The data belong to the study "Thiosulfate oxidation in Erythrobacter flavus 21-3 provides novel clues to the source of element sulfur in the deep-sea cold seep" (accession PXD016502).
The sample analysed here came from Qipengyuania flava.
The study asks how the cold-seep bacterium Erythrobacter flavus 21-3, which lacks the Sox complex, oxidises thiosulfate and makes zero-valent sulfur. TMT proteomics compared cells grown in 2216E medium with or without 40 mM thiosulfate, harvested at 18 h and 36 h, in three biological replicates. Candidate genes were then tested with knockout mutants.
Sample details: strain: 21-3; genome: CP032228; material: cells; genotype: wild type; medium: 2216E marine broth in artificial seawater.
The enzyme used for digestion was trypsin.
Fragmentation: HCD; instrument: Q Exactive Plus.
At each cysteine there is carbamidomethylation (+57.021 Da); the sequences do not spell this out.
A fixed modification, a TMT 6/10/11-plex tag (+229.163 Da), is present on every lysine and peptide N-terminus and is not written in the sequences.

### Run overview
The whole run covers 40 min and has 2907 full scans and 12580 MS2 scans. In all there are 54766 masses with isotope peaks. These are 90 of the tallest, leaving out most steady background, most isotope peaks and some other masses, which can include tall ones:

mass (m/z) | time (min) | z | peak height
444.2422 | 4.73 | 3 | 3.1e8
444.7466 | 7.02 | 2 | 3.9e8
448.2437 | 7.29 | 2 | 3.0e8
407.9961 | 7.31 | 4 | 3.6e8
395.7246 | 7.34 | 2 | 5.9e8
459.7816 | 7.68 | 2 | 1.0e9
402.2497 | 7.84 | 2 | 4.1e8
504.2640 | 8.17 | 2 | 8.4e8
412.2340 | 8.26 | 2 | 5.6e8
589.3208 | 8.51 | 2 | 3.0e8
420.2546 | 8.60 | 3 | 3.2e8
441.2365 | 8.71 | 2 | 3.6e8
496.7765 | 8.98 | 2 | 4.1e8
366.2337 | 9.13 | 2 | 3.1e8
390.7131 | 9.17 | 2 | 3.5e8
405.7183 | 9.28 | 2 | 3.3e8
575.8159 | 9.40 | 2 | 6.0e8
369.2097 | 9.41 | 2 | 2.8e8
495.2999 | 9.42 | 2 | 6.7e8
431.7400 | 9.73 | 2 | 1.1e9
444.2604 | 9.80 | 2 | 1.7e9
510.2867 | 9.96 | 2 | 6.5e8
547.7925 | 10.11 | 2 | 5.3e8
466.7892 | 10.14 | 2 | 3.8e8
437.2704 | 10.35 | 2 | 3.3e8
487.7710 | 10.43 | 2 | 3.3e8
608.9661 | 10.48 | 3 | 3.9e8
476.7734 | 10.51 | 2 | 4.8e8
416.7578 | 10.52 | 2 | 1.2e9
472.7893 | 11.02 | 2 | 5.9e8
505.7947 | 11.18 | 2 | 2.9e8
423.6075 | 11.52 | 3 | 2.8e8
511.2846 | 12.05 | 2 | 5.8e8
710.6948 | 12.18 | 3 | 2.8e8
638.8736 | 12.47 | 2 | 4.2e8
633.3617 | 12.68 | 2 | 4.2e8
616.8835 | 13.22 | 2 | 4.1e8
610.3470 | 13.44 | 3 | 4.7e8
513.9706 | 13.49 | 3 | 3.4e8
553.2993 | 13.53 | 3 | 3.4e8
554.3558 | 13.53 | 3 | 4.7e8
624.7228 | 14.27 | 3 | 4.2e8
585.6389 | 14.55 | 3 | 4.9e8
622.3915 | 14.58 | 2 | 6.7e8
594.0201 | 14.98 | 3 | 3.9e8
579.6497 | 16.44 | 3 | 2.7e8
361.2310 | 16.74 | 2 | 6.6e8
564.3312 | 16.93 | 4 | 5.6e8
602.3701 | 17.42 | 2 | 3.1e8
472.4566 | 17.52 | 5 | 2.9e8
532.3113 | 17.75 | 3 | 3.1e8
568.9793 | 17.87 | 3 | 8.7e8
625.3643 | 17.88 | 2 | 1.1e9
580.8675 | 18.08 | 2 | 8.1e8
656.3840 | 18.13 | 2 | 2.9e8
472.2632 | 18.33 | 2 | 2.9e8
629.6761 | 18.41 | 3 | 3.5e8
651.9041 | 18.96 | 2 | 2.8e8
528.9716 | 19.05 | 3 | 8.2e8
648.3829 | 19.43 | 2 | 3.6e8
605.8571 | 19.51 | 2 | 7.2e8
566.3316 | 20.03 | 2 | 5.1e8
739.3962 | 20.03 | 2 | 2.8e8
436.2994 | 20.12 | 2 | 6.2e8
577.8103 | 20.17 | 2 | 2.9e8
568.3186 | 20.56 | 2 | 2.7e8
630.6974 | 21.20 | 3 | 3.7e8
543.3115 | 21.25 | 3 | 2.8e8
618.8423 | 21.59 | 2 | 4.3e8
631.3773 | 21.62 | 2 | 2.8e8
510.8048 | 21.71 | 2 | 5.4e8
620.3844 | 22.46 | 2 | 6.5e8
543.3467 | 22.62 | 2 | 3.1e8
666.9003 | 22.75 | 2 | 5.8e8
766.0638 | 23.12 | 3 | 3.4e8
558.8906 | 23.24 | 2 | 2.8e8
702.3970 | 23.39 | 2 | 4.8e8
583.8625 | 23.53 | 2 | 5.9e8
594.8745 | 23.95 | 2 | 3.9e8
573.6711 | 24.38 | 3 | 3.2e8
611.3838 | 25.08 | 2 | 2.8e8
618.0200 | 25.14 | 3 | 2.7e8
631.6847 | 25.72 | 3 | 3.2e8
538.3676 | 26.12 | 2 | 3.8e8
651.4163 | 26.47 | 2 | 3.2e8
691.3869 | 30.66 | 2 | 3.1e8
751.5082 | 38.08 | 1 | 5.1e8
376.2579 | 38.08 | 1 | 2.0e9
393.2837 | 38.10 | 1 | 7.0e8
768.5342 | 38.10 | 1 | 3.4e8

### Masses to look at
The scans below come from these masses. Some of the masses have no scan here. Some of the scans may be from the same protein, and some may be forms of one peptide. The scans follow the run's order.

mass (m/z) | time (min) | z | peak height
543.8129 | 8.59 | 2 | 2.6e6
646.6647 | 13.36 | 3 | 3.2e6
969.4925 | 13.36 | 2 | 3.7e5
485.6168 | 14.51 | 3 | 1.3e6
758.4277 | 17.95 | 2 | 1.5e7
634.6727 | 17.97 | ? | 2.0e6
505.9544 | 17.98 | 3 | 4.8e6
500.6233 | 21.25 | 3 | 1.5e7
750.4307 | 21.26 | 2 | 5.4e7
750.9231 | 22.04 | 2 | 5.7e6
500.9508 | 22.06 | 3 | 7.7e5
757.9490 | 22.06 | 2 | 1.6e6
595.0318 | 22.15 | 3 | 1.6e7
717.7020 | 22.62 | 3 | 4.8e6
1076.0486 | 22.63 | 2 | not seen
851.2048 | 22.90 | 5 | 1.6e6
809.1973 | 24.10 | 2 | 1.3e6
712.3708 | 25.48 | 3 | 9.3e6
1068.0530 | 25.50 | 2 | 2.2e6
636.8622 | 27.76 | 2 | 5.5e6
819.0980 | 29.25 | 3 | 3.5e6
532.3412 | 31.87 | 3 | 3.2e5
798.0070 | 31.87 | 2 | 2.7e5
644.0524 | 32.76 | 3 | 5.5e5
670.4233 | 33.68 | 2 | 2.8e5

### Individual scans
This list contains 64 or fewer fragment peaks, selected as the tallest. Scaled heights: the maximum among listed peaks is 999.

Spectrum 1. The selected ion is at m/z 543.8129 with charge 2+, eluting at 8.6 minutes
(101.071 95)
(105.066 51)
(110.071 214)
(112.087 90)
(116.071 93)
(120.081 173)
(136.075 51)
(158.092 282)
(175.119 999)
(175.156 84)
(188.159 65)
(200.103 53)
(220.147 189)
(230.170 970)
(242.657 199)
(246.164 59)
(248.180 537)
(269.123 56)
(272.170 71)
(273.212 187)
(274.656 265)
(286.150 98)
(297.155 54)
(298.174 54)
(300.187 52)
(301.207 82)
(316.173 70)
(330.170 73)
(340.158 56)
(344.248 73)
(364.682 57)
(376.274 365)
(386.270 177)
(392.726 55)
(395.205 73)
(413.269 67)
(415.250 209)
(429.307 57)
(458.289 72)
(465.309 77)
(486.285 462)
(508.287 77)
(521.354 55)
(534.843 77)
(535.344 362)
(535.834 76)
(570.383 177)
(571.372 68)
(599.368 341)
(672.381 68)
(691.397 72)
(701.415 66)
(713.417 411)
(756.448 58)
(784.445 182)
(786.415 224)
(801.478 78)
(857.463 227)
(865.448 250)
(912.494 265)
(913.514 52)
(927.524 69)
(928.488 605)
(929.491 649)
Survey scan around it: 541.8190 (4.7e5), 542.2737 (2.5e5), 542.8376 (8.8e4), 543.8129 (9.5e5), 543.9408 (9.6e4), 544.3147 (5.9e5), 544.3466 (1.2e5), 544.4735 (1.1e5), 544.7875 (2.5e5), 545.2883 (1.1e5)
Top candidate: ANALNAQR (confidence 99%)
From: Cryptochrome/photolyase family protein (D0Y83_13635, A0A5P6NE81, Qipengyuania flava)
Annotation:
101.071 → imm. Q
112.087 → imm. R-NH3
158.092 → y1-NH3
175.119 → y1
230.170 → whole tag
273.212 → a1
286.150 → y2-NH3
301.207 → b1
415.250 → b2
458.289 → a3
486.285 → b3
571.372 → a4
599.368 → b4
672.381 → y6
713.417 → b5
784.445 → b6
786.415 → y7
912.494 → b7

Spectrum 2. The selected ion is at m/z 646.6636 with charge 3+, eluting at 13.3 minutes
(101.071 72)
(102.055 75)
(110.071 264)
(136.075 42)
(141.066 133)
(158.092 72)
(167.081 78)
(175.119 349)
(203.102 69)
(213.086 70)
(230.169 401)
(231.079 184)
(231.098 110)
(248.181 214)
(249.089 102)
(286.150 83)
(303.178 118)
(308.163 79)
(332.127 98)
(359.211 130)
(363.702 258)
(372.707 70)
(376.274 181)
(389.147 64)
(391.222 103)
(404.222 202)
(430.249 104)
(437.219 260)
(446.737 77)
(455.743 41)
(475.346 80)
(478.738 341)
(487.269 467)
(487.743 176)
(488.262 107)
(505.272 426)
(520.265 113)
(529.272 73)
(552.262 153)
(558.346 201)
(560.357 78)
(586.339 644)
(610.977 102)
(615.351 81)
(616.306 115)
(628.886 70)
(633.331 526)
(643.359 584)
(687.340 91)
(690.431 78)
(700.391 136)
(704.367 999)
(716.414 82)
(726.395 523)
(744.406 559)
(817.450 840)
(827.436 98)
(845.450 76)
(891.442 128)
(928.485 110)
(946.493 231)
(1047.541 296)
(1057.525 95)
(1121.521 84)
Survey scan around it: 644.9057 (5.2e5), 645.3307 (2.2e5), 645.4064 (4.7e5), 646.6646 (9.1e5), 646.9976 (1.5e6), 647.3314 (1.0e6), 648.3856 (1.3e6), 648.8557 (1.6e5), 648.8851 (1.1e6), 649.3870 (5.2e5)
Top candidate: EAGVGTM(+15.99)TELAQTTQR (confidence 99%)
From: TM0106 family RecB-like putative nuclease (D0Y83_00225, A0A5P6N7H3, Qipengyuania flava)
Annotation:
101.071 → imm. Q
102.055 → imm. E
158.092 → y1-NH3
175.119 → y1
203.102 → int. TT
213.086 → int. TE-H2O
230.169 → whole tag
231.079 → int. TM(+15.99)-H2O
231.098 → int. TE
249.089 → int. TM(+15.99)
286.150 → y2-NH3
303.178 → y2
308.163 → y5-H2O++
359.211 → b1
404.222 → y3
430.249 → b2
487.269 → b3
505.272 → y4
558.346 → a4
586.339 → b4
616.306 → y5-NH3
633.331 → y5
643.359 → b5
687.340 → y6-NH3
704.367 → y6
716.414 → a6
726.395 → b6-H2O
744.406 → b6
817.450 → y7
891.442 → b7
928.485 → y8-H2O
946.493 → y8
1047.541 → y9

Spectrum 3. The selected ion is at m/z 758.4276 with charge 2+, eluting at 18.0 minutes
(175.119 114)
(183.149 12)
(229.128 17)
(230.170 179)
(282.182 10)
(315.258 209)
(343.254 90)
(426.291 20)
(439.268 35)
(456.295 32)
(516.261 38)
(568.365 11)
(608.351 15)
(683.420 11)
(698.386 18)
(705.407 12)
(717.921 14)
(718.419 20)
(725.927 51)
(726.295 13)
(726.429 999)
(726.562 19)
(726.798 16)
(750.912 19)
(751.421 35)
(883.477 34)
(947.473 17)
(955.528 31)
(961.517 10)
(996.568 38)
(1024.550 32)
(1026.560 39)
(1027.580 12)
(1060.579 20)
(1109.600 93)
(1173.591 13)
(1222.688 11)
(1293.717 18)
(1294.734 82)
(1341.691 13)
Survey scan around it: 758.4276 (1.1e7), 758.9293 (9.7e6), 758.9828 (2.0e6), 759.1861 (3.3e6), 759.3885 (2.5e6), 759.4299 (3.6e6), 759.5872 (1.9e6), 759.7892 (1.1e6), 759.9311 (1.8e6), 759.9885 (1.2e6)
Top candidate: IM(+15.99)AANSNLPLAR (confidence 99%)
From: Ribose-phosphate pyrophosphokinase (prs, A0A222ERM1, Qipengyuania flava)
Annotation:
175.119 → y1
229.128 → y2-NH3
230.170 → whole tag
282.182 → int. PLA
315.258 → a1
343.254 → b1
426.291 → b2-CH4SO
439.268 → y4-NH3
456.295 → y4
568.365 → b4-CH4SO
683.420 → y6
726.429 → parent-CH4SO++
883.477 → b7-CH4SO
947.473 → b7
955.528 → y9
996.568 → b8-CH4SO
1026.560 → y10
1060.579 → b8
1109.600 → y11-CH4SO
1173.591 → y11

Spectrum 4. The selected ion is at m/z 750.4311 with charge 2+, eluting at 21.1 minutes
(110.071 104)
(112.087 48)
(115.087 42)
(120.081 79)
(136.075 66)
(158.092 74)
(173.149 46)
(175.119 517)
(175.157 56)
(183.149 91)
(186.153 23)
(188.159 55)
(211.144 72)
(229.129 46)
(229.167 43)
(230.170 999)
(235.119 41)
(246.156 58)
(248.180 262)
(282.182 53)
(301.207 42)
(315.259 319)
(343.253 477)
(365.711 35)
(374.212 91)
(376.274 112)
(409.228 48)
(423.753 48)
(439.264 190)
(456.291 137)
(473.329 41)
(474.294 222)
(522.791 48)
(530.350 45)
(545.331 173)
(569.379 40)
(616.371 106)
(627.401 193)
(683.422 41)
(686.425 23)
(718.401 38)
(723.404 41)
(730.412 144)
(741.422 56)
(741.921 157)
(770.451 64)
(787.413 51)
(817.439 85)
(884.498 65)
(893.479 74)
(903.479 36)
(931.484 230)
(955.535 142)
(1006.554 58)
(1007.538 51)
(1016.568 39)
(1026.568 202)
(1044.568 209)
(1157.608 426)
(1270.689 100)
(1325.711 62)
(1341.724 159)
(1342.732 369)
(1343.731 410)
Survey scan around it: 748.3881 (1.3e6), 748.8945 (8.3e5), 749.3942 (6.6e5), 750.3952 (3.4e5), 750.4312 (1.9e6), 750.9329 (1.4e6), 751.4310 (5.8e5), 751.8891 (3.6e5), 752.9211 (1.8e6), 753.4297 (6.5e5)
Relative to scan 3, this peptide measures about 15.99 Da lighter. Recurring here: scan 3's b1, y1, y4, y6, y9 and y10. Shifted by that mass: scan 3's b7 to 931.484, b8 to 1044.568, y11 to 1157.608.
Top candidate: IMAANSNLPLAR (confidence 99%)
From: Ribose-phosphate pyrophosphokinase (prs, A0A222ERM1, Qipengyuania flava)
Annotation:
112.087 → imm. R-NH3
158.092 → y1-NH3
175.119 → y1
183.149 → int. LP-CO
211.144 → int. LP
229.129 → y2-NH3
230.170 → whole tag
246.156 → y2
282.182 → int. PLA
315.259 → a1
343.253 → b1
439.264 → y4-NH3
456.291 → y4
474.294 → b2
545.331 → b3
569.379 → y5
616.371 → b4
683.422 → y6
730.412 → b5
741.422 → parent-H2O++
741.921 → parent-NH3++
770.451 → y7
817.439 → b6
884.498 → y8
931.484 → b7
955.535 → y9
1016.568 → a8
1026.568 → y10
1044.568 → b8
1157.608 → y11

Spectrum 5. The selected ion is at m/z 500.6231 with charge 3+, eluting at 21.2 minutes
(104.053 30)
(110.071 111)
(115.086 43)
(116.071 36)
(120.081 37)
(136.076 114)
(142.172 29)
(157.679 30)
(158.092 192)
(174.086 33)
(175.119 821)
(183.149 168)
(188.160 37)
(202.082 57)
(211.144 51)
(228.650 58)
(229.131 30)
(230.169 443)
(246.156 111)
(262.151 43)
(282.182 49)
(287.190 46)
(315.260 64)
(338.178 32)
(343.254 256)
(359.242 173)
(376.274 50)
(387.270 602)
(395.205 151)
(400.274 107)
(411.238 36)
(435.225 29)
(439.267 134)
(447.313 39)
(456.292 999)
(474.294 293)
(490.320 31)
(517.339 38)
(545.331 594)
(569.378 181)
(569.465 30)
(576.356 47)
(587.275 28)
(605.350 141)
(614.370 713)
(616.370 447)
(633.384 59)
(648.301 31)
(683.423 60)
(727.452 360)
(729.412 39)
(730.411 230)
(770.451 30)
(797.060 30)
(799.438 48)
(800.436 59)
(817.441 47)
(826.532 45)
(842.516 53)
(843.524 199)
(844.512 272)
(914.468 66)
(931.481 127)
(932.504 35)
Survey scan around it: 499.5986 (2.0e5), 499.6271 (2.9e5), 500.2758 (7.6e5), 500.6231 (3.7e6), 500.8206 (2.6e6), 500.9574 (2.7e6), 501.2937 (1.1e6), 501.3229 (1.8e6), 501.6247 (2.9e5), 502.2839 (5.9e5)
Same neutral mass as scan 4, in a different charge state and at about the same time. Shared peaks include that scan's b6, b7, y1, y2, y4, y5, y6 and y7.
Top candidate: IMAANSNLPLAR (confidence 99%)
From: Ribose-phosphate pyrophosphokinase (prs, A0A222ERM1, Qipengyuania flava)
Annotation:
104.053 → imm. M
158.092 → y1-NH3
174.086 → int. NS-CO
175.119 → y1
183.149 → int. LP-CO
202.082 → int. NS
211.144 → int. LP
228.650 → y4++
229.131 → y2-NH3
230.169 → whole tag
246.156 → y2
282.182 → int. PLA
315.260 → a1
343.254 → b1
359.242 → y3
439.267 → y4-NH3
456.292 → y4
474.294 → b2
517.339 → a3
545.331 → b3
569.378 → y5
616.370 → b4
683.423 → y6
730.411 → b5
770.451 → y7
799.438 → b6-H2O
817.441 → b6
931.481 → b7

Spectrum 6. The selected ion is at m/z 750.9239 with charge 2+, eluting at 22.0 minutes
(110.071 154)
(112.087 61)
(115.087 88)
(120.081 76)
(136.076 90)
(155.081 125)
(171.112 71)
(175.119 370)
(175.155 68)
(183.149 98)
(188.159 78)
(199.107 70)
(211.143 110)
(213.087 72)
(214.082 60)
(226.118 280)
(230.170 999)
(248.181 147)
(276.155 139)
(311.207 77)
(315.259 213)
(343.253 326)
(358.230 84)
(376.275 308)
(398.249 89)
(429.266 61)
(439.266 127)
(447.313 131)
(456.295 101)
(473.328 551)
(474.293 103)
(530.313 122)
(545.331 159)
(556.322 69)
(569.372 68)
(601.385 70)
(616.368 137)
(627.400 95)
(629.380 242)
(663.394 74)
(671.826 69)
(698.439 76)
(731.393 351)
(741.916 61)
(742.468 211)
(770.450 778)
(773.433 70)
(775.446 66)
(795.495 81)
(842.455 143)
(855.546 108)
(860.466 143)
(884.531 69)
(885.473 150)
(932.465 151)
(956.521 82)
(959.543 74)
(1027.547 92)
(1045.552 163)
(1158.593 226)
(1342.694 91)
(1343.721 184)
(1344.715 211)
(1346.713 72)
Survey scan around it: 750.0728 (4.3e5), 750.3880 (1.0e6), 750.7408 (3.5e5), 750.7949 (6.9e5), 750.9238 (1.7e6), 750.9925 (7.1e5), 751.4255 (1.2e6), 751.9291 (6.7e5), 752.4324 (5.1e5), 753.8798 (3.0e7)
Compared with scan 4, the neutral mass is about 0.99 Da heavier. Shared peaks include that scan's b1, b2, b3, b4, y1, y4, y5 and y7. Moved by the same mass: scan 4's b5 to 731.393, b7 to 932.465, b8 to 1045.552, y8 to 885.473, y9 to 956.521.
Top candidate: IMAAN(+0.98)SNLPLAR (confidence 99%)
From: Ribose-phosphate pyrophosphokinase (prs, A0A222ERM1, Qipengyuania flava)
Annotation:
112.087 → imm. R-NH3
175.119 → y1
230.170 → whole tag
315.259 → a1
343.253 → b1
439.266 → y4-NH3
456.295 → y4
474.293 → b2
545.331 → b3
569.372 → y5
616.368 → b4
731.393 → b5
741.916 → parent-H2O++
770.450 → y7
885.473 → y8
932.465 → b7
956.521 → y9
1027.547 → y10
1045.552 → b8
1158.593 → y11

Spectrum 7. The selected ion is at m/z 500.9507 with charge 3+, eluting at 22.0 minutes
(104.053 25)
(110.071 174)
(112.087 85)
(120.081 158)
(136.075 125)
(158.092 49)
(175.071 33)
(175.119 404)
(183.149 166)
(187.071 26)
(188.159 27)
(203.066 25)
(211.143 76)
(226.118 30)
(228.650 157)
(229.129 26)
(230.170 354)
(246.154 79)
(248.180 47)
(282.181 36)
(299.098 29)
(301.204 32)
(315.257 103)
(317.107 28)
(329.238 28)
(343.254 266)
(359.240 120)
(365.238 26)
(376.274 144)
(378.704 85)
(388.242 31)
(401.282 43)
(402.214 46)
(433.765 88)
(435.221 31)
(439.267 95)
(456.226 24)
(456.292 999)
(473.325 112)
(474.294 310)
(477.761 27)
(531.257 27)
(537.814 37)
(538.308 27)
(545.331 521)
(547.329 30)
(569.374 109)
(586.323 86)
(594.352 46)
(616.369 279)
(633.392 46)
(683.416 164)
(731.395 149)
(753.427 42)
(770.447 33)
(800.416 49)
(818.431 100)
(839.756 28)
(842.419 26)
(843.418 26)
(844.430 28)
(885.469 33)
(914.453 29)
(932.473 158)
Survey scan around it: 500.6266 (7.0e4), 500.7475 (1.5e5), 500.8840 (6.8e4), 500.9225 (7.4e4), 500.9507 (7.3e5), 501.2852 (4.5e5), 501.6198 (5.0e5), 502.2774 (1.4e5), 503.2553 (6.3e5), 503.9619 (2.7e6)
The same neutral mass as scan 6, in a different charge state and at about the same time. Shared peaks include scan 6's b3, b4, b5, b7, y1, y4, y5 and y7.
Top candidate: IMAAN(+0.98)SNLPLAR (confidence 99%)
From: Ribose-phosphate pyrophosphokinase (prs, A0A222ERM1, Qipengyuania flava)
Annotation:
104.053 → imm. M
112.087 → imm. R-NH3
158.092 → y1-NH3
175.071 → int. N(+0.98)S-CO
175.119 → y1
183.149 → int. LP-CO
187.071 → int. AN(+0.98)
203.066 → int. N(+0.98)S
211.143 → int. LP
228.650 → y4++
229.129 → y2-NH3
230.170 → whole tag
246.154 → y2
282.181 → int. PLA
299.098 → int. N(+0.98)SN-H2O
315.257 → a1
317.107 → int. N(+0.98)SN
343.254 → b1
359.240 → y3
439.267 → y4-NH3
456.292 → y4
474.294 → b2
545.331 → b3
569.374 → y5
616.369 → b4
683.416 → y6
731.395 → b5
753.427 → y7-NH3
770.447 → y7
800.416 → b6-H2O
818.431 → b6
914.453 → b7-H2O
932.473 → b7

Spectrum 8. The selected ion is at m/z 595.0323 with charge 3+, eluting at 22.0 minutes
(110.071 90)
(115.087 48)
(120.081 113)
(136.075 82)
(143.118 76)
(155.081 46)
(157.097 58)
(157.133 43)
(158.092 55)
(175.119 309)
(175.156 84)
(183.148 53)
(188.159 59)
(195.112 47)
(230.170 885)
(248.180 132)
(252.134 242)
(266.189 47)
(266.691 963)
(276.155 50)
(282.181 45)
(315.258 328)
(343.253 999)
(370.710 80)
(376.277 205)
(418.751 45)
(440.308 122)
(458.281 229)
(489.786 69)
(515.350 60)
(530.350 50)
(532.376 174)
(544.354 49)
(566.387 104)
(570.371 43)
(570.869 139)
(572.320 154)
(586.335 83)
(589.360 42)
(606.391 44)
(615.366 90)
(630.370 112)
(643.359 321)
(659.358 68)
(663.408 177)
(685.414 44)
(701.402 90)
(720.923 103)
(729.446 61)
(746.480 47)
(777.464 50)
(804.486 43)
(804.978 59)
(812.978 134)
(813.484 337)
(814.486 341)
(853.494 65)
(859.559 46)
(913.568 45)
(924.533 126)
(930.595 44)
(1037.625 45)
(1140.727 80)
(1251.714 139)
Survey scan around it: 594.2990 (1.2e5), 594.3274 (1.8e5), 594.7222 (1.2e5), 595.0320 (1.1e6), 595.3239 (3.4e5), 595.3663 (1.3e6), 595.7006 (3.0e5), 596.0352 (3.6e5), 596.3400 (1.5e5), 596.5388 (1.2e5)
Top candidate: LDNAPLAIVDKR (confidence 99%)
From: Ribose-phosphate pyrophosphokinase (prs, A0A222ERM1, Qipengyuania flava)
Annotation:
158.092 → y1-NH3
175.119 → y1
230.170 → whole tag
266.691 → y2++
282.181 → int. APL
315.258 → a1
343.253 → b1
458.281 → b2
515.350 → y2-NH3
532.376 → y2
570.869 → y8++
572.320 → b3
589.360 → parent-NH3+++
606.391 → y9++
615.366 → a4
630.370 → y3-NH3
643.359 → b4
663.408 → y10++
720.923 → y11++
729.446 → y4-NH3
746.480 → y4
804.978 → b11++
853.494 → b6
859.559 → y5
913.568 → y6-NH3
924.533 → b7
930.595 → y6
1037.625 → b8
1140.727 → y8
1251.714 → b10

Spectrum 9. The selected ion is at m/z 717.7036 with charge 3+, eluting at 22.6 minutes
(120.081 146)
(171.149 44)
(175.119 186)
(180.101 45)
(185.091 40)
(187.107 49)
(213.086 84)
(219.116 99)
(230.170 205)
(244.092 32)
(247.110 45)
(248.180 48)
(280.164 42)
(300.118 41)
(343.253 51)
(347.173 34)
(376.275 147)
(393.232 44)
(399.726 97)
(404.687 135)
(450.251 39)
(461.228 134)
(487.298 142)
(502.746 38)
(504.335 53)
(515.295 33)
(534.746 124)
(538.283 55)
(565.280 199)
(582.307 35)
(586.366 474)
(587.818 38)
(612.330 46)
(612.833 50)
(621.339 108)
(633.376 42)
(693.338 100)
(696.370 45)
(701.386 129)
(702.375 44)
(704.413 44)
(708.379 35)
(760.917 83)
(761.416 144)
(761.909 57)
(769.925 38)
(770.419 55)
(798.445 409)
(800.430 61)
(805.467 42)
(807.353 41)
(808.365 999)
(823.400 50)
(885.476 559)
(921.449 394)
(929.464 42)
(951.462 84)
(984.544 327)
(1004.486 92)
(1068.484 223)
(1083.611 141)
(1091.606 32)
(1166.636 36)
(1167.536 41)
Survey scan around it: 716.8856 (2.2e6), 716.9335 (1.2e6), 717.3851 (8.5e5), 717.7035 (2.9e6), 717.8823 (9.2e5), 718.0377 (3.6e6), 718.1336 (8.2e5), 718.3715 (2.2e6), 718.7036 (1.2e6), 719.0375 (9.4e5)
Top candidate: YGDQDLM(+15.99)VVSPDVGGVVR (confidence 99%)
From: Ribose-phosphate pyrophosphokinase (prs, A0A222ERM1, Qipengyuania flava)
Annotation:
175.119 → y1
185.091 → int. SP
187.107 → int. VS
213.086 → int. PD
219.116 → int. M(+15.99)V-CO
230.170 → whole tag
244.092 → int. DQ
247.110 → int. M(+15.99)V
300.118 → int. SPD
393.232 → b1
399.726 → y8++
450.251 → b2
487.298 → y5
565.280 → b3
586.366 → y6
693.338 → b4
696.370 → parent-CH4SO+++
701.386 → y7
798.445 → y8
808.365 → b5
885.476 → y9
921.449 → b6
984.544 → y10
1004.486 → b7-CH4SO
1068.484 → b7
1083.611 → y11

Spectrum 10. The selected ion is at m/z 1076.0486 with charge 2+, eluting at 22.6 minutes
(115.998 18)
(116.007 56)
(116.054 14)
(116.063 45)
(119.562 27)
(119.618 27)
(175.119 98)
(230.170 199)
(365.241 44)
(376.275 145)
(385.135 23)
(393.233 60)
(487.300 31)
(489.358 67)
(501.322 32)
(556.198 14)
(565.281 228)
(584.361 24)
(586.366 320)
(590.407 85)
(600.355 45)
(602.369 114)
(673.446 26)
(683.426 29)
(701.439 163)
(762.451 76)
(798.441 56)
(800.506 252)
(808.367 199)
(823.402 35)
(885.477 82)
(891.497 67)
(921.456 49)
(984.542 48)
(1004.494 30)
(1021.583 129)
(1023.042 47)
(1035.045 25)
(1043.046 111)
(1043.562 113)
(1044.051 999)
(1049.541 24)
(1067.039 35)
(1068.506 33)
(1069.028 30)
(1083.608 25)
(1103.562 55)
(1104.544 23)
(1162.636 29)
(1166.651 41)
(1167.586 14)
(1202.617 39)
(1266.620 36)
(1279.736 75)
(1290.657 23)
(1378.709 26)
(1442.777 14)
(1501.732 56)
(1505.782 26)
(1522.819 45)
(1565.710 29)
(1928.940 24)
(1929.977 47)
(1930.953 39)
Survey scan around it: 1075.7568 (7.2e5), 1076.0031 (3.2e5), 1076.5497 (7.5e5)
Same neutral mass as scan 9, at another charge and at about the same time. Shared peaks include that scan's b6, y1, y5, y6, y8, y9, y10 and y11.
Top candidate: YGDQDLM(+15.99)VVSPDVGGVVR (confidence 99%)
From: Ribose-phosphate pyrophosphokinase (prs, A0A222ERM1, Qipengyuania flava)
Annotation:
175.119 → y1
230.170 → whole tag
365.241 → a1
393.233 → b1
487.300 → y5
565.281 → b3
586.366 → y6
798.441 → y8
808.367 → b5
885.477 → y9
921.456 → b6
984.542 → y10
1044.051 → parent-CH4SO++
1067.039 → parent-H2O++
1083.608 → y11
1103.562 → b8-CH4SO
1166.651 → y12-CH4SO
1202.617 → b9-CH4SO
1266.620 → b9
1279.736 → y13-CH4SO
1501.732 → b12-CH4SO
1522.819 → y15-CH4SO

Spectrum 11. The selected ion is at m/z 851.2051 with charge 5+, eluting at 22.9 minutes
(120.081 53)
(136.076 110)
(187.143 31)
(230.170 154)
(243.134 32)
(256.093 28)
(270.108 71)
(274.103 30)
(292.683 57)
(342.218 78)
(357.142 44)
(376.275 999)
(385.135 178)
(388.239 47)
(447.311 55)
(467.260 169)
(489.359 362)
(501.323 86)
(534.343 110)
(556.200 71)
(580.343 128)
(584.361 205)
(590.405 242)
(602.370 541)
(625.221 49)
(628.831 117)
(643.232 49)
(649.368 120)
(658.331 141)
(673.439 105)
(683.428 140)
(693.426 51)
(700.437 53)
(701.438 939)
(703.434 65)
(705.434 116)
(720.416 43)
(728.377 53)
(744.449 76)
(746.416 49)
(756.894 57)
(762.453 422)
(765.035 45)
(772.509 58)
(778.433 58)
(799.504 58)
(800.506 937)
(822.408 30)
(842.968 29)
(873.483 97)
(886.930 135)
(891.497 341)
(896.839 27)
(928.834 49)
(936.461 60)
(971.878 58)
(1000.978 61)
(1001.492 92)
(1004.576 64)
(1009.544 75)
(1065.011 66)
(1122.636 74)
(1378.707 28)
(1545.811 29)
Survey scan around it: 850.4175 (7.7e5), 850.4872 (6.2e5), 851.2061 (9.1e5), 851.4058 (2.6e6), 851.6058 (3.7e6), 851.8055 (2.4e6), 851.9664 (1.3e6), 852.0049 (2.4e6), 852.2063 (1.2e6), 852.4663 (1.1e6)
Top candidate: unassigned

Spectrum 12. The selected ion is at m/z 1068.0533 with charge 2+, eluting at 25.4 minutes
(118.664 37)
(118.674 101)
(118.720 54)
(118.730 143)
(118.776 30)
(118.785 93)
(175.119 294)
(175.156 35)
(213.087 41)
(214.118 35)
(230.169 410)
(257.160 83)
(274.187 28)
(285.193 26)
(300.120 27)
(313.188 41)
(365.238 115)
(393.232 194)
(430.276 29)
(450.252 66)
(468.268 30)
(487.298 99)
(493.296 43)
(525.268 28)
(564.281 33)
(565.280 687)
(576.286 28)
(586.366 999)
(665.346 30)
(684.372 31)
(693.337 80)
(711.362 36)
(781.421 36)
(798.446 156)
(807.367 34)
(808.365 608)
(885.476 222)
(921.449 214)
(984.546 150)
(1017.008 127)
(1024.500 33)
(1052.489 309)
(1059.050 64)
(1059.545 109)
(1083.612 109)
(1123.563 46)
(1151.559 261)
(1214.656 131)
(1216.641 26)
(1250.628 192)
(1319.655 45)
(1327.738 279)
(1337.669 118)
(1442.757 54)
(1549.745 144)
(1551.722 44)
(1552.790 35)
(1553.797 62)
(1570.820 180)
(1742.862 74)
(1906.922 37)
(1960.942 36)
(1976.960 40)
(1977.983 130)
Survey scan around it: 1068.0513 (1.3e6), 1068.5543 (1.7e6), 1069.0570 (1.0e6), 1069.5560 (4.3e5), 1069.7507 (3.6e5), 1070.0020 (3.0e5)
Against scan 10, this peptide measures about 15.99 Da lighter. The peaks in common include that scan's b6, y1, y5, y6, y8, y9, y10 and y11. Shifted by that mass: scan 10's b9 to 1250.628.
Top candidate: YGDQDLMVVSPDVGGVVR (confidence 99%)
From: Ribose-phosphate pyrophosphokinase (prs, A0A222ERM1, Qipengyuania flava)
Annotation:
175.119 → y1
213.087 → int. PD
214.118 → int. VGG
230.169 → whole tag
257.160 → y2-NH3
274.187 → y2
300.120 → int. SPD
313.188 → int. VGGV
365.238 → a1
393.232 → b1
430.276 → y4
450.252 → b2
487.298 → y5
525.268 → int. PDVGGV
565.280 → b3
586.366 → y6
665.346 → a4
684.372 → y7-NH3
693.337 → b4
781.421 → y8-NH3
798.446 → y8
808.365 → b5
885.476 → y9
921.449 → b6
984.546 → y10
1024.500 → a7
1052.489 → b7
1059.050 → parent-H2O++
1059.545 → parent-NH3++
1083.612 → y11
1123.563 → a8
1151.559 → b8
1214.656 → y12
1250.628 → b9
1319.655 → b10-H2O
1327.738 → y13
1337.669 → b10
1442.757 → y14
1549.745 → b12
1553.797 → y15-NH3
1570.820 → y15
1742.862 → y17

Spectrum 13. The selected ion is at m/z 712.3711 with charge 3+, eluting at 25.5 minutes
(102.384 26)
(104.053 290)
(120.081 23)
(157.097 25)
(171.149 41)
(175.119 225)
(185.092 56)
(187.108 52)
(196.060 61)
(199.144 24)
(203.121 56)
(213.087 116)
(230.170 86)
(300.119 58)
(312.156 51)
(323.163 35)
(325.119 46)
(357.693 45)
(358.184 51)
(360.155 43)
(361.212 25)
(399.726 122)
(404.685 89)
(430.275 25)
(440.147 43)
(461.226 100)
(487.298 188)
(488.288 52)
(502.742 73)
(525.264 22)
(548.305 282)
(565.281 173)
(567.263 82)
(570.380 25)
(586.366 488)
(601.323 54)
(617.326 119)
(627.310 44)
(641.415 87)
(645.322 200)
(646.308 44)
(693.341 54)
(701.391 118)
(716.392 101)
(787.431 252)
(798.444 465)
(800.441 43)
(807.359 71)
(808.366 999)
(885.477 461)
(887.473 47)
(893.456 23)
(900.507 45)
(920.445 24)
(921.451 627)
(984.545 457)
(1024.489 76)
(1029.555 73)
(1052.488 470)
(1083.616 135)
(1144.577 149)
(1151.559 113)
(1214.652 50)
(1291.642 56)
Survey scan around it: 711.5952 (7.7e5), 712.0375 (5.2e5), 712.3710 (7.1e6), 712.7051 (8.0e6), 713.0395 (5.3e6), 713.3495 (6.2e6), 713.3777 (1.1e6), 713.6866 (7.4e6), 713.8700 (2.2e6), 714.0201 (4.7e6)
Same neutral mass as scan 12, at another charge and at about the same time. Recurring here: scan 12's y4, y5, y6, y8, y9, y10, y11 and y12.
Top candidate: YGDQDLMVVSPDVGGVVR (confidence 99%)
From: Ribose-phosphate pyrophosphokinase (prs, A0A222ERM1, Qipengyuania flava)
Annotation:
104.053 → imm. M
157.097 → int. VG
171.149 → int. VV-CO
175.119 → y1
185.092 → int. SP
187.108 → int. VS
199.144 → int. VV
213.087 → int. PD
230.170 → whole tag
300.119 → int. SPD
312.156 → int. PDV
360.155 → int. DLM
399.726 → y8++
430.275 → y4
487.298 → y5
525.264 → int. PDVGGV
565.281 → b3
586.366 → y6
693.341 → b4
701.391 → y7
798.444 → y8
808.366 → b5
885.477 → y9
893.456 → a6
921.451 → b6
984.545 → y10
1024.489 → a7
1052.488 → b7
1083.616 → y11
1151.559 → b8
1214.652 → y12

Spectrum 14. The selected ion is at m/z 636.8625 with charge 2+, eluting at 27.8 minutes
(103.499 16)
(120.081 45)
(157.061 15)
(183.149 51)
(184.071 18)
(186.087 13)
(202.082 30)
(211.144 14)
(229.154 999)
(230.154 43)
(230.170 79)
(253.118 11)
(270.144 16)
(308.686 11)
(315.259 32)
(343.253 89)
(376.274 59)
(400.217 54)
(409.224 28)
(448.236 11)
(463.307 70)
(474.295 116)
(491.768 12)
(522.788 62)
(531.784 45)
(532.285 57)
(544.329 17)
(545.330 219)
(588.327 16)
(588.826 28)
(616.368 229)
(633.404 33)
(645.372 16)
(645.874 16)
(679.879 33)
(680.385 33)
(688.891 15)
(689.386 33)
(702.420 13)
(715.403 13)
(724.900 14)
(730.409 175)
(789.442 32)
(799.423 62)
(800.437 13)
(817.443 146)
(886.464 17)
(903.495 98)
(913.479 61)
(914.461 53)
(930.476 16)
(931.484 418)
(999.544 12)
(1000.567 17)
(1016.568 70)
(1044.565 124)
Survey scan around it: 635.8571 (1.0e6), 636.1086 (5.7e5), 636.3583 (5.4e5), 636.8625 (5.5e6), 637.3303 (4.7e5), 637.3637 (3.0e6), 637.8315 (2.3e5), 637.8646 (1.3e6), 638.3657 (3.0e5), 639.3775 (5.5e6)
Against scan 5, the neutral mass is about 227.14 Da lighter. Recurring here: scan 5's b1, b2, b3, b4, b5, b6 and b7. Moved by the same mass: scan 5's y4 to 229.154 (y2 here).
Top candidate: IMAANSNLPL (confidence 99%)
From: Ribose-phosphate pyrophosphokinase (prs, A0A222ERM1, Qipengyuania flava)
Annotation:
184.071 → int. NS-H2O
186.087 → int. AN
202.082 → int. NS
211.144 → y2-H2O
229.154 → y2
230.170 → whole tag
315.259 → a1
343.253 → b1
474.295 → b2
545.330 → b3
616.368 → b4
702.420 → a5
730.409 → b5
789.442 → a6
799.423 → y8
817.443 → b6
903.495 → a7
913.479 → b7-H2O
914.461 → b7-NH3
930.476 → y9
931.484 → b7
1016.568 → a8
1044.565 → b8

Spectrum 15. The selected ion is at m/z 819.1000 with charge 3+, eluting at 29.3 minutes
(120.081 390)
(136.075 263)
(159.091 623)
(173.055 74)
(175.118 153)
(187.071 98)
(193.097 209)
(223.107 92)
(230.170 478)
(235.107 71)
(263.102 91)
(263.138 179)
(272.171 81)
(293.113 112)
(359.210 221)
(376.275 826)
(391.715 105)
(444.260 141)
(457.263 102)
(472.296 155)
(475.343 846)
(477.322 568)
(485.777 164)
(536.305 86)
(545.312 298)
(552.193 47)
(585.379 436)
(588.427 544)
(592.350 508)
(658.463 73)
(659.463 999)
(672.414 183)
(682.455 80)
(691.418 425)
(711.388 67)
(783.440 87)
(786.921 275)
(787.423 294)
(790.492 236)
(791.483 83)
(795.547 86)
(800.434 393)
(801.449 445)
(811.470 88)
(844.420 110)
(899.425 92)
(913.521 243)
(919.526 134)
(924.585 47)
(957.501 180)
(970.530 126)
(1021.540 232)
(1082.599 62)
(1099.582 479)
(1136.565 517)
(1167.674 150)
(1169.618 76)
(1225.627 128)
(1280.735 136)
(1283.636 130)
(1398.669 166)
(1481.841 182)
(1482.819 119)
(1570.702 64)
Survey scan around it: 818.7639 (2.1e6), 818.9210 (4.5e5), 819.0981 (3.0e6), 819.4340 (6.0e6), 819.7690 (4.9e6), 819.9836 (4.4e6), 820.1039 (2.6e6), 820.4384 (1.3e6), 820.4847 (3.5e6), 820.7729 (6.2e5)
Top candidate: VDTPSALGEWSYEVVDTK at M+1 (confidence 99%)
From: TM0106 family RecB-like putative nuclease (D0Y83_00225, A0A5P6N7H3, Qipengyuania flava)
Annotation:
136.075 → imm. Y
159.091 → imm. W
230.170 → whole tag
376.275 → y1
444.260 → b2
477.322 → y2
545.312 → b3
592.350 → y3
691.418 → y4
711.388 → b5-H2O
790.492 → y5
800.434 → b6
913.521 → b7
919.526 → y6
970.530 → b8
1082.599 → y7
1099.582 → b9
1169.618 → y8

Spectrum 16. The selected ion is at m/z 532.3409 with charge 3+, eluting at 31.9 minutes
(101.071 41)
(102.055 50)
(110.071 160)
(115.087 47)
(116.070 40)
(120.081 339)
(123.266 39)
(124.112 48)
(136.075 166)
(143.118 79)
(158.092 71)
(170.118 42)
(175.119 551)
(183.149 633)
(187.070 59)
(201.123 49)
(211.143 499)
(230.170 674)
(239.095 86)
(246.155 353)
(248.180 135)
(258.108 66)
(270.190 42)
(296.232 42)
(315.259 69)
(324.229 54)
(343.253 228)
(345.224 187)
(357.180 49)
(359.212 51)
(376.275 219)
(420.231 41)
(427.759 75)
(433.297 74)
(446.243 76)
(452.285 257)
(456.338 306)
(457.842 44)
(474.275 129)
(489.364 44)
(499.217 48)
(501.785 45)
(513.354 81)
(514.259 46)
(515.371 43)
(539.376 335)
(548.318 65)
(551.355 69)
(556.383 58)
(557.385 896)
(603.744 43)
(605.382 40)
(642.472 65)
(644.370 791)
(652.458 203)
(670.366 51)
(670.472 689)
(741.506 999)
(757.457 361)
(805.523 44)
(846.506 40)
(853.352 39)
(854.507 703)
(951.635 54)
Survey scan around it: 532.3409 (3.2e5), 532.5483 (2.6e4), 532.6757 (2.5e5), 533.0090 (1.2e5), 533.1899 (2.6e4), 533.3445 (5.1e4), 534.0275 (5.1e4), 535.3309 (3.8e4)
Top candidate: ILTIAPLIGEAVR (confidence 99%)
From: Ribose-phosphate pyrophosphokinase (prs, A0A222ERM1, Qipengyuania flava)
Annotation:
102.055 → imm. E
158.092 → y1-NH3
175.119 → y1
183.149 → int. PL-CO
187.070 → int. GE
211.143 → int. PL
230.170 → whole tag
258.108 → int. GEA
315.259 → a1
324.229 → int. PLI
343.253 → b1
345.224 → y3
427.759 → y8++
456.338 → b2
514.259 → y5-NH3
539.376 → b3-H2O
557.385 → b3
642.472 → a4
644.370 → y6
652.458 → b4-H2O
670.472 → b4
741.506 → b5
757.457 → y7
854.507 → y8
951.635 → b7

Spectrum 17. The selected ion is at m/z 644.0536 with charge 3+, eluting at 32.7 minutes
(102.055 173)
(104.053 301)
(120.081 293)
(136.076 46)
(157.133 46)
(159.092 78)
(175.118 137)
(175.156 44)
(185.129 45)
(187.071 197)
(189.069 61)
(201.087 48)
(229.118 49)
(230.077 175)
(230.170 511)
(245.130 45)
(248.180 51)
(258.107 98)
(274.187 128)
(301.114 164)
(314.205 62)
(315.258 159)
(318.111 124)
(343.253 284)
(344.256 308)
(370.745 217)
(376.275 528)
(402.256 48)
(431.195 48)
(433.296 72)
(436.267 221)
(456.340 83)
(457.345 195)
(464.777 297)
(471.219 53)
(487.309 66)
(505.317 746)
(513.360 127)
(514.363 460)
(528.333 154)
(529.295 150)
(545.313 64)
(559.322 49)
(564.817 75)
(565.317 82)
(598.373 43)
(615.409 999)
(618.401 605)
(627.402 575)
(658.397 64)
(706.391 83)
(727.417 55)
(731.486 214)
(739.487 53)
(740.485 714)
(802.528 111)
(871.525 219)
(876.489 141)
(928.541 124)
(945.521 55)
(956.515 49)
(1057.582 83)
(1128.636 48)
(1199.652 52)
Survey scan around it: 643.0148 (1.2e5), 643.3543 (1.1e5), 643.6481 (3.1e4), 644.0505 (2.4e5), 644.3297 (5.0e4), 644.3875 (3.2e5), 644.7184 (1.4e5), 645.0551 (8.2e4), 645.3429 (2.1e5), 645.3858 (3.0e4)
Top candidate: NLAVLMGEAALLEK (confidence 98%)
From: Tetratricopeptide repeat protein (D0Y83_09960, A0A5P6NC12, Qipengyuania flava)
Annotation:
102.055 → imm. E
104.053 → imm. M
230.170 → whole tag
258.107 → int. GEA
318.111 → int. MGE
376.275 → y1
431.195 → int. LMGE
487.309 → y2-H2O
505.317 → y2
528.333 → b3
618.401 → y3
627.402 → b4
731.486 → y4
740.485 → b5
802.528 → y5
871.525 → b6
928.541 → b7
1057.582 → b8
1199.652 → b10

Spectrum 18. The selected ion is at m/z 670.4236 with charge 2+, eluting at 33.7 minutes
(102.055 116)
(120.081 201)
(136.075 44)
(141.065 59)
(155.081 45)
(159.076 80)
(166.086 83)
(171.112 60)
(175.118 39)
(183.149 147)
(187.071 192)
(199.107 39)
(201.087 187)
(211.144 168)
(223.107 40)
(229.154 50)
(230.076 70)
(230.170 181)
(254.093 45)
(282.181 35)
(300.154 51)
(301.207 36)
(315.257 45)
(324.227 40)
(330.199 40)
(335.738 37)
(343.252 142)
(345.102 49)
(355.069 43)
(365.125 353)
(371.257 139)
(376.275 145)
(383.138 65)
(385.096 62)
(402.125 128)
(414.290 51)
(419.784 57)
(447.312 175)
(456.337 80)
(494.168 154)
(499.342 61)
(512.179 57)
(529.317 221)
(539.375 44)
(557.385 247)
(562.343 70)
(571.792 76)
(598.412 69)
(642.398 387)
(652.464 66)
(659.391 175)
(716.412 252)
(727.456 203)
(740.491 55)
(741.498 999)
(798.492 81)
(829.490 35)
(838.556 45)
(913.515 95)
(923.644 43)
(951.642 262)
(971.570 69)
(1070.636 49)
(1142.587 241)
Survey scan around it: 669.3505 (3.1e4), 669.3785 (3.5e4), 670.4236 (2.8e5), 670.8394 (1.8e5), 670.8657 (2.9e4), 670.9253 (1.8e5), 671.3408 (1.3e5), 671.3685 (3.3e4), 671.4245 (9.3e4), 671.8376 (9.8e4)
Compared with scan 16, the neutral mass is about 255.17 Da lighter. Recurring here: that scan's b1, b2, b3, b5 and b7.
Top candidate: ILTIAPLIGEA (confidence 99%)
From: Ribose-phosphate pyrophosphokinase (prs, A0A222ERM1, Qipengyuania flava)
Annotation:
102.055 → imm. E
201.087 → y2-H2O
230.170 → whole tag
282.181 → int. IAP
300.154 → int. IGE
315.257 → a1
324.227 → int. PLI
343.252 → b1
456.337 → b2
539.375 → b3-H2O
557.385 → b3
652.464 → b4-H2O
741.498 → b5
838.556 → b6
923.644 → a7
951.642 → b7

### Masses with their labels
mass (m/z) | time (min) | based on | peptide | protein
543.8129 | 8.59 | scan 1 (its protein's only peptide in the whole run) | ANALNAQR | Cryptochrome/photolyase family protein (A0A5P6NE81) (rests on one peptide)
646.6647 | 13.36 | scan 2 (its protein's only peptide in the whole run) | EAGVGTM(+15.99)TELAQTTQR | TM0106 family RecB-like putative nuclease (A0A5P6N7H3) (rests on one peptide)
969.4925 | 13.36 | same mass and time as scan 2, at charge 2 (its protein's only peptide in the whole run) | EAGVGTM(+15.99)TELAQTTQR | TM0106 family RecB-like putative nuclease (A0A5P6N7H3) (rests on one peptide)
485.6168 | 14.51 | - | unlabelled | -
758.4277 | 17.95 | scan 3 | IM(+15.99)AANSNLPLAR | prs
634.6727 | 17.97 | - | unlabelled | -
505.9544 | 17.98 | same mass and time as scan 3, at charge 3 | IM(+15.99)AANSNLPLAR | prs
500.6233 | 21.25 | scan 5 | IMAANSNLPLAR | prs
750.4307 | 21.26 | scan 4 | IMAANSNLPLAR | prs
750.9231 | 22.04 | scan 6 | IMAAN(+0.98)SNLPLAR | prs
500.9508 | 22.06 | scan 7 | IMAAN(+0.98)SNLPLAR | prs
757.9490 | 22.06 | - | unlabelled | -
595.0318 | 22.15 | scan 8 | LDNAPLAIVDKR | prs
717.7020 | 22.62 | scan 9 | YGDQDLM(+15.99)VVSPDVGGVVR | prs
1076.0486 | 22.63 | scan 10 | YGDQDLM(+15.99)VVSPDVGGVVR | prs
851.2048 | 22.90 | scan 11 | unlabelled | -
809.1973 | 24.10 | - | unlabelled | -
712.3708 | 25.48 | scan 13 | YGDQDLMVVSPDVGGVVR | prs
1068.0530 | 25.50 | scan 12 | YGDQDLMVVSPDVGGVVR | prs
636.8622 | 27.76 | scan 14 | IMAANSNLPL | prs
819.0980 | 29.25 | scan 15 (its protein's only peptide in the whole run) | VDTPSALGEWSYEVVDTK at M+1 | TM0106 family RecB-like putative nuclease (A0A5P6N7H3) (rests on one peptide)
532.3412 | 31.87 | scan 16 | ILTIAPLIGEAVR | prs
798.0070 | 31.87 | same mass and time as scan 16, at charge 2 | ILTIAPLIGEAVR | prs
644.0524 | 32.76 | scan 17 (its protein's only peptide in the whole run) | NLAVLMGEAALLEK | Tetratricopeptide repeat protein (A0A5P6NC12) (rests on one peptide)
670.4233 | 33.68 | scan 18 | ILTIAPLIGEA | prs

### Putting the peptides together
- Scans 2 and 15: 2 peptides of TM0106 family RecB-like putative nuclease (D0Y83_00225, A0A5P6N7H3, Qipengyuania flava). These scans cover residues 119-136 and 248-263 of its 1108 residues.
- Scans 3, 4, 5, 6, 7, 8, 9, 10, 12, 13, 14, 16 and 18: 6 peptides of Ribose-phosphate pyrophosphokinase (prs, A0A222ERM1, Qipengyuania flava). These scans cover residues 3-14, 156-173, 181-192 and 286-298 of its 311 residues.